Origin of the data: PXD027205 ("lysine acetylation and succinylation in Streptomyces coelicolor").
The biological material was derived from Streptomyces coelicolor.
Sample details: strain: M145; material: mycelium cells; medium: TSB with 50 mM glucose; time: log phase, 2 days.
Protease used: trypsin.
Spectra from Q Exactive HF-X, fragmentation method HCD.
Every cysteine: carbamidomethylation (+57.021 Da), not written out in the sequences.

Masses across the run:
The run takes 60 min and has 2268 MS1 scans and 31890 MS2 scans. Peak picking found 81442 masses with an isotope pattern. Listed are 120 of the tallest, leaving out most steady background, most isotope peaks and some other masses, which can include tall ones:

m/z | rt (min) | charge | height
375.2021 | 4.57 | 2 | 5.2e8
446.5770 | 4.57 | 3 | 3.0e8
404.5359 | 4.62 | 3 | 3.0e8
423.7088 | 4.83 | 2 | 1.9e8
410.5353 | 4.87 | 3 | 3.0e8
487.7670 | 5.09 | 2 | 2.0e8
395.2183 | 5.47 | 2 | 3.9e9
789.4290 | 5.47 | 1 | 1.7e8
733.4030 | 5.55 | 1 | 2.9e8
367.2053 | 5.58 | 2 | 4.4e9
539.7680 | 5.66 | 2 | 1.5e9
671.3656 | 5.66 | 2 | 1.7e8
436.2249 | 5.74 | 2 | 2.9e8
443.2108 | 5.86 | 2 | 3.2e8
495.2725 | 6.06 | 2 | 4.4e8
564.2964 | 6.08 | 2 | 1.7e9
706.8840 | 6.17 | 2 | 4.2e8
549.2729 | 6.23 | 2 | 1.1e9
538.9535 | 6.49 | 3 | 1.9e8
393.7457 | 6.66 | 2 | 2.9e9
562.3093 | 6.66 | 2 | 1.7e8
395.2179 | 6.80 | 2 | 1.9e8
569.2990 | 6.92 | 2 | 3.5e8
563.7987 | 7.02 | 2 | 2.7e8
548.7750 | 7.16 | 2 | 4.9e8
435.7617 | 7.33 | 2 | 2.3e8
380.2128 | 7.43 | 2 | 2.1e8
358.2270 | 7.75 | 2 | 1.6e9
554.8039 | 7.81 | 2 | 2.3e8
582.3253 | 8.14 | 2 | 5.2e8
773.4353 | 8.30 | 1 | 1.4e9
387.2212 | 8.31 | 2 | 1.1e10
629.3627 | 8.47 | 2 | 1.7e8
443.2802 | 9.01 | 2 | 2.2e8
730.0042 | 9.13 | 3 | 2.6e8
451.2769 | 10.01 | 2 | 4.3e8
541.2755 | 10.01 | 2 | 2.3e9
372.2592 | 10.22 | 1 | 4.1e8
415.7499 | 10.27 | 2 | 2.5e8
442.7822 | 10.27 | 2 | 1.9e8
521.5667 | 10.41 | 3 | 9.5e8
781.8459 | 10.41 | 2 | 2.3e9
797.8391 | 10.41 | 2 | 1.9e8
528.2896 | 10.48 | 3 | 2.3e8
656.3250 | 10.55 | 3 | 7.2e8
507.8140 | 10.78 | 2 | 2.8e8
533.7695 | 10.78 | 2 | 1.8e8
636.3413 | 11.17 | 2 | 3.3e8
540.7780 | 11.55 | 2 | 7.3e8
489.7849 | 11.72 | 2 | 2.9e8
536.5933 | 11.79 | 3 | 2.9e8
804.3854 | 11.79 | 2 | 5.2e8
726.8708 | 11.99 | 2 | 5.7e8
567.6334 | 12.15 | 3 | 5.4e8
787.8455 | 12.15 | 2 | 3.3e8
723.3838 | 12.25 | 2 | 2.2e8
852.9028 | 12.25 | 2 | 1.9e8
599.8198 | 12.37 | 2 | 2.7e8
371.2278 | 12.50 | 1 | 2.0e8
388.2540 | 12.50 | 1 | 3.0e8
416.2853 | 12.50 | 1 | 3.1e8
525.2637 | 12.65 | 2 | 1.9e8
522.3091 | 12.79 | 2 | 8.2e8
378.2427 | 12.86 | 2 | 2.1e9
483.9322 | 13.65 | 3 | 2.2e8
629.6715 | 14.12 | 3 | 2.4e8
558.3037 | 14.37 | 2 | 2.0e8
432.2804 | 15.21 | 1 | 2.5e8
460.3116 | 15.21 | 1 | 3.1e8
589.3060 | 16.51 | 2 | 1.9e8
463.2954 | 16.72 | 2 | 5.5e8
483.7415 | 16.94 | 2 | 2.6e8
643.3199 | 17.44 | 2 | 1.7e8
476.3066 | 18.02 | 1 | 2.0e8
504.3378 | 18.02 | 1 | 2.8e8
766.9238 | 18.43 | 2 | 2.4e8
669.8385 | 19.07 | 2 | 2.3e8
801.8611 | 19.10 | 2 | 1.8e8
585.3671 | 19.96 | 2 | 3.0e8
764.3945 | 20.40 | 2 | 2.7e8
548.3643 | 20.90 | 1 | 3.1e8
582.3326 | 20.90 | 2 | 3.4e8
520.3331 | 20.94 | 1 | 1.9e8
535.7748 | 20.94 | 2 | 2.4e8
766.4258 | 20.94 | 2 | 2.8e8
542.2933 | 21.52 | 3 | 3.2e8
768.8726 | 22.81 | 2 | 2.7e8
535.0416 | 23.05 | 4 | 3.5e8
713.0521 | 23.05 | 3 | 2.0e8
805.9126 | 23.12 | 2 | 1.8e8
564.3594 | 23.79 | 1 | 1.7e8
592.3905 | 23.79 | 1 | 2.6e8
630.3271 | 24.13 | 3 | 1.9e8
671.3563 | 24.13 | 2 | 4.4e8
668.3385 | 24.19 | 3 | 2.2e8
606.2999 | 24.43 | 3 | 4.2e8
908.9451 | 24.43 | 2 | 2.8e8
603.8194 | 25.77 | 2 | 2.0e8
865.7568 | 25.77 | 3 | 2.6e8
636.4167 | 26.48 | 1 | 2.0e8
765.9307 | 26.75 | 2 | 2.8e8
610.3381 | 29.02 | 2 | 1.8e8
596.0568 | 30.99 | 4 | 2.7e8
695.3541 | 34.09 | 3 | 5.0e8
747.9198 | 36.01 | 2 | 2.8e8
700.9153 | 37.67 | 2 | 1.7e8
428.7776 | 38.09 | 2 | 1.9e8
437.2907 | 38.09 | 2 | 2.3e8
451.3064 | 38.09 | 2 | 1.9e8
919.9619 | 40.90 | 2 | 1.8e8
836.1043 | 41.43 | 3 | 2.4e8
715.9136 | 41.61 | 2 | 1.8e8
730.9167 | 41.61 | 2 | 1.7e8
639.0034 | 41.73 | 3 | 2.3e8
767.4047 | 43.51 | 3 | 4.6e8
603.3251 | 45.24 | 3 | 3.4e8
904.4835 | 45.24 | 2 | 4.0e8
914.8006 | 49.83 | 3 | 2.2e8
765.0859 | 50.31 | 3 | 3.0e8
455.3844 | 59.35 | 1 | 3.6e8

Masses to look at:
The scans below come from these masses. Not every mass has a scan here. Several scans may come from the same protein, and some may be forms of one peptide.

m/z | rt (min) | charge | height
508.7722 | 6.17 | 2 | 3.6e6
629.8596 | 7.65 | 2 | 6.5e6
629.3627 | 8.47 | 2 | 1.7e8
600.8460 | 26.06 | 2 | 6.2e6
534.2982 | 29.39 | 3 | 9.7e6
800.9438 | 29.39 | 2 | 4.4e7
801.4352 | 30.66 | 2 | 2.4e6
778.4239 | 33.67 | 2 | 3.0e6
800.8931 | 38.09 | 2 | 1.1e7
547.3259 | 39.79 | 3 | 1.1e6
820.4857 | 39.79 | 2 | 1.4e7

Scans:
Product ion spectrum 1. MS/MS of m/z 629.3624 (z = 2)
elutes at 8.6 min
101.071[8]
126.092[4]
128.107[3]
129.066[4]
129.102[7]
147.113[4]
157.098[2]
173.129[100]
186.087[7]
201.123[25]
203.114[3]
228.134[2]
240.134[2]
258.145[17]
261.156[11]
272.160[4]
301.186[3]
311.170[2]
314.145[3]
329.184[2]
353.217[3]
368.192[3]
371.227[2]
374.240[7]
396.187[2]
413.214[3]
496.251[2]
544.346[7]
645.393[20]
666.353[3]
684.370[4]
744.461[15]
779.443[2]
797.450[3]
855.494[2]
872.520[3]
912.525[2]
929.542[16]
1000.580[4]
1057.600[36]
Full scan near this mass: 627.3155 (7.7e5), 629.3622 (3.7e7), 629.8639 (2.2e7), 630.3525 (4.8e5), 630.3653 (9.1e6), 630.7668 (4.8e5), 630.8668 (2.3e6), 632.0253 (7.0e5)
Candidate peptides:
* TVGAGQVTK(+42.01)INK (very high, 99%)
Peaks accounted for: 173.129 = a2 | 1057.600 = y10 | 201.123 = b2 | 645.393 = y5 | 258.145 = b3 | 929.542 = y8 | 744.461 = y6 | 261.156 = y2 | 101.071 = Imm-Q | 186.087 = internal GQ | 129.102 = y1-H2O | 544.346 = y4 | 374.240 = y3 | 129.066 = internal GA | 272.160 = internal TK(+42.01) | 1000.580 = y9 | 147.113 = y1 | 126.092 = Imm-K(ac)-NH3 | 368.192 = b5-H2O | 314.145 = internal GAGQ | 872.520 = y7 | 301.186 = a4 | 353.217 = internal VTK(+42.01)-H2O | 240.134 = b3-H2O | 371.227 = internal VTK(+42.01) | 228.134 = internal QV | 496.251 = b6-H2O | 329.184 = b4 | 311.170 = b4-H2O | 855.494 = y7-NH3 | 157.098 = internal VG

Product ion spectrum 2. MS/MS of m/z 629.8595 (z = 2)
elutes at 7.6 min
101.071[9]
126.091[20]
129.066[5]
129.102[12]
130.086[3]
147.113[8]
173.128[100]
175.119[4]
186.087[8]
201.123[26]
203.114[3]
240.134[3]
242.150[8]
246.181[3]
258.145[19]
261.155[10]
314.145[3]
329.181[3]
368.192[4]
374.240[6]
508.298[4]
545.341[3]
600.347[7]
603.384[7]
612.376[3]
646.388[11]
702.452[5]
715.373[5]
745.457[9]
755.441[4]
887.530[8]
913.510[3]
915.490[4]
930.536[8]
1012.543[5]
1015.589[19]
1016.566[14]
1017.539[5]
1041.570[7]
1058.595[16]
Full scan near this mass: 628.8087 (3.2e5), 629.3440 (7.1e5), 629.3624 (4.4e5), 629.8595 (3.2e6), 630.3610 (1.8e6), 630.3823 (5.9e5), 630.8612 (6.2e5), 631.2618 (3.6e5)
Compared with scan 1, this peptide measures about 0.99 Da heavier. The peaks in common include that scan's b2, b3, b4, y1, y2 and y3. Moved by the same mass: that scan's y4 to 545.341, y5 to 646.388, y6 to 745.457, y8 to 930.536, y10 to 1058.595.
Candidate peptides:
* TVGAGQVTK(+43.01)INK (high, 90%)
Peaks accounted for: 173.128 = a2 | 201.123 = b2 | 258.145 = b3 | 1058.595 = y10 | 129.102 = y1-H2O | 646.388 = y5 | 261.155 = y2 | 101.071 = Imm-Q | 745.457 = y6 | 186.087 = internal GQ | 147.113 = y1 | 930.536 = y8 | 1041.570 = y10-NH3 | 374.240 = y3 | 129.066 = internal GA | 368.192 = b5-H2O | 130.086 = y1-NH3 | 545.341 = y4 | 314.145 = internal GAGQ | 913.510 = y8-NH3 | 240.134 = b3-H2O | 329.181 = b4

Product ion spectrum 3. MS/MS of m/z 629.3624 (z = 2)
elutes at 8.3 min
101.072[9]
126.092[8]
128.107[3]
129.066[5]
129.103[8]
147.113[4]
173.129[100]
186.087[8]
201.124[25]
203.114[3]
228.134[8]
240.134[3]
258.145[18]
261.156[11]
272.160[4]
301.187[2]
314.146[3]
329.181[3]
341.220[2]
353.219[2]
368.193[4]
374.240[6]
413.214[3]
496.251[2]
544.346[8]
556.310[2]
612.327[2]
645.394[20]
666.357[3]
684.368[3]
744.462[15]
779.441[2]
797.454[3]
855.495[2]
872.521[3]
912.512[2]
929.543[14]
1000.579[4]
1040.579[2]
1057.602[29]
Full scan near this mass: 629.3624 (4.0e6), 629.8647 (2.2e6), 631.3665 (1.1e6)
The same precursor as scan 1 and at about the same time. The peaks in common include scan 1's y3, y4, y5, y6, y7, y8, y9 and y10.
Candidate peptides:
* TVGAGQVTK(+42.01)INK (very high, 99%)
Peaks accounted for: 173.129 = a2 | 1057.602 = y10 | 201.124 = b2 | 645.394 = y5 | 258.145 = b3 | 744.462 = y6 | 929.543 = y8 | 261.156 = y2 | 101.072 = Imm-Q | 129.103 = y1-H2O | 126.092 = Imm-K(ac)-NH3 | 228.134 = internal QV | 544.346 = y4 | 186.087 = internal GQ | 374.240 = y3 | 129.066 = internal GA | 368.193 = b5-H2O | 147.113 = y1 | 272.160 = internal TK(+42.01) | 1000.579 = y9 | 314.146 = internal GAGQ | 329.181 = b4 | 872.521 = y7 | 240.134 = b3-H2O | 496.251 = b6-H2O | 301.187 = a4 | 1040.579 = y10-NH3 | 556.310 = b11^2 | 855.495 = y7-NH3 | 912.512 = y8-NH3

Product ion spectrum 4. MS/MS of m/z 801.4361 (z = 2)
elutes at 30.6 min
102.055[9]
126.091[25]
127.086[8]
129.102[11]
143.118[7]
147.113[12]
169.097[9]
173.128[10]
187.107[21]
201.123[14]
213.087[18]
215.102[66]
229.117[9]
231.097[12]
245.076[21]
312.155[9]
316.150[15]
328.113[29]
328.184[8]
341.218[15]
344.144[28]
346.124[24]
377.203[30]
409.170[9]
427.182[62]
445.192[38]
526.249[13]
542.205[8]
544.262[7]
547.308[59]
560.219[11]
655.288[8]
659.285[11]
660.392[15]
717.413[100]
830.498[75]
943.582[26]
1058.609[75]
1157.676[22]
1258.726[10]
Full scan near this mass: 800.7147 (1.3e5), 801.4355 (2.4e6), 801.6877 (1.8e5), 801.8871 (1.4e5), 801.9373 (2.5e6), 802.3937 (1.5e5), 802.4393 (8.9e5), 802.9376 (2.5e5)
Candidate peptides:
* VN(+0.98)ETVDIIGIK(+42.01)TEK (high, 90%)
Peaks accounted for: 717.413 = y6 | 830.498 = y7 | 1058.609 = y9 | 215.102 = b2 | 427.182 = b4-H2O | 547.308 = y4 | 445.192 = b4 | 377.203 = y3 | 328.113 = internal N(+0.98)ET-H2O | 344.144 = b3 | 943.582 = y8 | 126.091 = Imm-K(ac)-NH3 | 346.124 = internal N(+0.98)ET | 1157.676 = y10 | 245.076 = internal N(+0.98)E | 187.107 = a2 | 213.087 = internal ET-H2O | 316.150 = a3 | 660.392 = y5 | 341.218 = internal GIK(+42.01) | 201.123 = internal TV | 526.249 = b5-H2O | 231.097 = internal ET | 147.113 = y1 | 129.102 = y1-H2O | 659.285 = b6 | 173.128 = internal TV-CO | 1258.726 = y11 | 102.055 = Imm-E | 229.117 = internal DI | 328.184 = internal VDI | 544.262 = b5 | 143.118 = Imm-K(ac)

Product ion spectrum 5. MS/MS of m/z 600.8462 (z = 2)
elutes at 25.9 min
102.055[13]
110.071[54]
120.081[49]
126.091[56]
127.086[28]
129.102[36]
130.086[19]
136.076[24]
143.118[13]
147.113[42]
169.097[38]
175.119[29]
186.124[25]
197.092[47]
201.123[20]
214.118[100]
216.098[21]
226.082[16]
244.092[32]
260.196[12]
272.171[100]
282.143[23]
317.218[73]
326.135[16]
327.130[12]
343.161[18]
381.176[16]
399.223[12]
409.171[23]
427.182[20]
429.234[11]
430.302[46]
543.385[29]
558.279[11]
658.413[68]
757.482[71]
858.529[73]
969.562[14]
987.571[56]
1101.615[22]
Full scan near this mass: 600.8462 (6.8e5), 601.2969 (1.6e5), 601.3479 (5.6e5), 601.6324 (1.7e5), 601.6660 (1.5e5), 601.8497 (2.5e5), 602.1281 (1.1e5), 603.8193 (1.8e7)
Candidate peptides:
* VNETVDIIGIK (very high, 99%)
Peaks accounted for: 214.118 = b2 | 317.218 = y3 | 858.529 = y8 | 757.482 = y7 | 658.413 = y6 | 987.571 = y9 | 197.092 = b2-NH3 | 430.302 = y4 | 147.113 = y1 | 129.102 = y1-H2O | 244.092 = internal NE | 543.385 = y5 | 186.124 = a2 | 1101.615 = y10 | 216.098 = internal NE-CO | 427.182 = b4-NH3 | 201.123 = internal TV | 130.086 = y1-NH3 | 343.161 = b3 | 326.135 = b3-NH3 | 226.082 = internal NE-H2O | 969.562 = y9-H2O | 102.055 = Imm-E | 260.196 = y2 | 399.223 = internal DIIG | 429.234 = internal TVDI

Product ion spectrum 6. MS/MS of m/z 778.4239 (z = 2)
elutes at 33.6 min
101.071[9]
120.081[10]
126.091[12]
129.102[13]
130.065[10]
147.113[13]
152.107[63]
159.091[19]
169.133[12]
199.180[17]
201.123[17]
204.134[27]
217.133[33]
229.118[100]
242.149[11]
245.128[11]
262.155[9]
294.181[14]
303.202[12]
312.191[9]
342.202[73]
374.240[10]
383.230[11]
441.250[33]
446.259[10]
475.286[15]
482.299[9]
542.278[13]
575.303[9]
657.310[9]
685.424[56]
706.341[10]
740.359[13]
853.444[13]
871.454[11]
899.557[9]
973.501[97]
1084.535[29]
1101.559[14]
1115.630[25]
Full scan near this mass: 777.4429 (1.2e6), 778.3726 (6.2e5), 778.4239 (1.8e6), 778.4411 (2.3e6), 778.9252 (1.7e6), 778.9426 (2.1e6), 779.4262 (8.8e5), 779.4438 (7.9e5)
Candidate peptides:
* VELIQPVAMEEGLK (very high, 99%)
Peaks accounted for: 229.118 = b2 | 973.501 = y9 | 342.202 = b3 | 1084.535 = y10-NH3 | 201.123 = a2 | 1101.559 = y10 | 542.278 = y10-H2O^2 | 147.113 = y1 | 129.102 = y1-H2O | 242.149 = internal IQ | 706.341 = y6 | 446.259 = y4 | 101.071 = Imm-Q | 575.303 = y5

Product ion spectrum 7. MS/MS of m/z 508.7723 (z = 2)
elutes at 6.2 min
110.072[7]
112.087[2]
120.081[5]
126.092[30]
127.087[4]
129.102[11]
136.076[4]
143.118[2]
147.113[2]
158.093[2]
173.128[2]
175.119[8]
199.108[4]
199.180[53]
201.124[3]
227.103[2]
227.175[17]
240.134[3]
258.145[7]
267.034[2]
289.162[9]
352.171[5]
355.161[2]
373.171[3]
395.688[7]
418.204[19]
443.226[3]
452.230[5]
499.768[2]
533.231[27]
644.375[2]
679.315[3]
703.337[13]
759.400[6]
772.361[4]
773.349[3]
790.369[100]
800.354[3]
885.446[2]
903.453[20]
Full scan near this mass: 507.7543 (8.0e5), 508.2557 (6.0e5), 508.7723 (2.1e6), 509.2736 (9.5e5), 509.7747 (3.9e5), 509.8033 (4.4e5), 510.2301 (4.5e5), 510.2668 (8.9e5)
Candidate peptides:
* ILSK(+42.01)DEGGR (very high, 99%)
Peaks accounted for: 790.369 = y7 | 199.180 = a2 | 126.092 = Imm-K(ac)-NH3 | 533.231 = y5 | 903.453 = y8 | 418.204 = y4 | 227.175 = b2 | 703.337 = y6 | 289.162 = y3 | 175.119 = y1 | 258.145 = internal SK(+42.01) | 395.688 = y7^2 | 352.171 = y6^2 | 452.230 = y8^2 | 772.361 = y7-H2O | 373.171 = internal SK(+42.01)D | 201.124 = internal LS | 443.226 = y8-H2O^2 | 240.134 = internal SK(+42.01)-H2O | 773.349 = y7-NH3 | 499.768 = prec-H2O^2 | 158.093 = y1-NH3 | 173.128 = internal LS-CO | 885.446 = y8-H2O | 355.161 = internal SK(+42.01)D-H2O | 143.118 = Imm-K(ac) | 112.087 = Imm-R-NH3

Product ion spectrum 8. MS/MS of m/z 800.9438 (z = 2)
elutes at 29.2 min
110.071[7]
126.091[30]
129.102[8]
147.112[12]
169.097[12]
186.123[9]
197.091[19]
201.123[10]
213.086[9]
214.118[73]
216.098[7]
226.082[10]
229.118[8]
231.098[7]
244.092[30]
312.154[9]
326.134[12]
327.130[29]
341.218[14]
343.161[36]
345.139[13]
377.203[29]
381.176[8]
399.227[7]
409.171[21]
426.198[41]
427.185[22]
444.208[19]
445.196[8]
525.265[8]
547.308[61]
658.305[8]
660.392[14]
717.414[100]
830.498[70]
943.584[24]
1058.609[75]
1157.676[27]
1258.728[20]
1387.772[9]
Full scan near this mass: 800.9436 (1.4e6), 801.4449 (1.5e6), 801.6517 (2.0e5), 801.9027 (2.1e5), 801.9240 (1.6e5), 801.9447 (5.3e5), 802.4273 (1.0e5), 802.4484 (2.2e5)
Compared with scan 4, the neutral mass is about 0.98 Da lighter. The peaks in common include that scan's y4, y5, y6, y7, y8, y9, y10 and y11. Moved by the same mass: that scan's b2 to 214.118, b3 to 343.161, b4 to 444.208, b6 to 658.305.
Candidate peptides:
* VNETVDIIGIK(+42.01)TEK (very high, 99%)
Peaks accounted for: 717.414 = y6 | 1058.609 = y9 | 214.118 = b2 | 830.498 = y7 | 547.308 = y4 | 426.198 = b4-H2O | 343.161 = b3 | 244.092 = internal NE | 126.091 = Imm-K(ac)-NH3 | 377.203 = y3 | 327.130 = internal NET-H2O | 1157.676 = y10 | 943.584 = y8 | 427.185 = b4-NH3 | 1258.728 = y11 | 197.091 = b2-NH3 | 444.208 = b4 | 660.392 = y5 | 341.218 = internal GIK(+42.01) | 345.139 = internal NET | 326.134 = b3-NH3 | 147.112 = y1 | 201.123 = internal TV | 226.082 = internal NE-H2O | 1387.772 = y12 | 213.086 = internal ET-H2O | 186.123 = a2 | 525.265 = b5-H2O | 658.305 = b6 | 445.196 = internal ETVD | 129.102 = y1-H2O | 229.118 = internal DI | 399.227 = internal DIIG | 216.098 = internal NE-CO | 231.098 = internal ET

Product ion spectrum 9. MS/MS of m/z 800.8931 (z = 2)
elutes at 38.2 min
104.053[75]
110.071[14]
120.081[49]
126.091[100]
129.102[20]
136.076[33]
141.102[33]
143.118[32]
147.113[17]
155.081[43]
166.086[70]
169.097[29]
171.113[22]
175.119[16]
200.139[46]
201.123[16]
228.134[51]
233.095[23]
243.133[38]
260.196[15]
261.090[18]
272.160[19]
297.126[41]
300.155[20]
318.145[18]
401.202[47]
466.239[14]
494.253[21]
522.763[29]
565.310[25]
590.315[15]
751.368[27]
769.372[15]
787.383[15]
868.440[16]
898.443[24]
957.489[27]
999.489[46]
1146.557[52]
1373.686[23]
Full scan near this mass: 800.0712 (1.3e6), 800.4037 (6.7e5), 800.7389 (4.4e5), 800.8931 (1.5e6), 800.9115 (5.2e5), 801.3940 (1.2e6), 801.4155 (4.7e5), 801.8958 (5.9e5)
Candidate peptides:
* TEK(+42.01)TTTTVTGIEMF (low, 60%)
Peaks accounted for: 126.091 = Imm-K(ac)-NH3 | 104.053 = Imm-M | 166.086 = y1 | 120.081 = Imm-F | 401.202 = b3 | 297.126 = y2 | 143.118 = Imm-K(ac) | 522.763 = b10-H2O^2 | 494.253 = b9-H2O^2 | 300.155 = internal GIE | 272.160 = internal TGI | 787.383 = b7-H2O

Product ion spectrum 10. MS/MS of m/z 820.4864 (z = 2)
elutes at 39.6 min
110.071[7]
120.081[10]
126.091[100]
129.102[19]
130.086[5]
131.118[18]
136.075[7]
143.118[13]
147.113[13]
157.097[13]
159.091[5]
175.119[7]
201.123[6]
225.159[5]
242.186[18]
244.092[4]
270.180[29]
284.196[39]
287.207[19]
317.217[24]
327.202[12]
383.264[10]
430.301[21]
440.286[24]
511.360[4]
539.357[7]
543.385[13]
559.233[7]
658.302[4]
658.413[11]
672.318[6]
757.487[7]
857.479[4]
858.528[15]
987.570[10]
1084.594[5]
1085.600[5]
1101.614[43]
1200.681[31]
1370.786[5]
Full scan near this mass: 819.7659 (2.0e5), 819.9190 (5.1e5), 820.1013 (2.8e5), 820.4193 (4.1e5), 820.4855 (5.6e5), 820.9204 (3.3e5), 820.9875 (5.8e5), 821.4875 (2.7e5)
Compared with scan 5, this peptide measures about 439.28 Da heavier. Recurring here: scan 5's y3, y4, y5, y6, y7, y8, y9 and y10.
Candidate peptides:
* GVLK(+42.01)VNETVDIIGIK (very high, 99%)
Peaks accounted for: 126.091 = Imm-K(ac)-NH3 | 1101.614 = y10 | 284.196 = internal LK(+42.01) | 1200.681 = y11 | 270.180 = b3 | 317.217 = y3 | 440.286 = b4 | 430.301 = y4 | 129.102 = a2 | 242.186 = a3 | 858.528 = y8 | 143.118 = Imm-K(ac) | 157.097 = b2 | 543.385 = y5 | 147.113 = y1 | 658.413 = y6 | 987.570 = y9 | 383.264 = internal VLK(+42.01) | 757.487 = y7 | 539.357 = b5 | 201.123 = internal TV | 1085.600 = y10-NH3 isotope | 1370.786 = y12 | 130.086 = y1-NH3 | 1084.594 = y10-NH3 | 244.092 = internal NE | 511.360 = a5

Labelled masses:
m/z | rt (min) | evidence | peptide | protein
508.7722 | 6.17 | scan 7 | ILSK(+42.01)DEGGR | tuf1
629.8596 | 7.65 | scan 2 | TVGAGQVTK(+43.01)INK | tuf1
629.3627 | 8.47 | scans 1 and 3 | TVGAGQVTK(+42.01)INK | tuf1
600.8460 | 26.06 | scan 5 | VNETVDIIGIK | tuf1
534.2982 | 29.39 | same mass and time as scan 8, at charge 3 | VNETVDIIGIK(+42.01)TEK | tuf1
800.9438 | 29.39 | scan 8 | VNETVDIIGIK(+42.01)TEK | tuf1
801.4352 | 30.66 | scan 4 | VN(+0.98)ETVDIIGIK(+42.01)TEK | tuf1
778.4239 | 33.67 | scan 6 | VELIQPVAMEEGLK | tuf1
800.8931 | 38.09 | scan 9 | TEK(+42.01)TTTTVTGIEMF (uncertain) | tuf1, if the peptide is right
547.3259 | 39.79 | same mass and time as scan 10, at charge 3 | GVLK(+42.01)VNETVDIIGIK | tuf1
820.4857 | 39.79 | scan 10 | GVLK(+42.01)VNETVDIIGIK | tuf1

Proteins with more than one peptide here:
- Scans 1, 2, 3, 4, 5, 6, 7, 8 and 10: 6 peptides of Elongation factor Tu-1 (tuf1, P40174). These scans cover residues 237-254, 314-322, 364-377 and 386-397 of its 397 residues. Scan 9 may belong here too.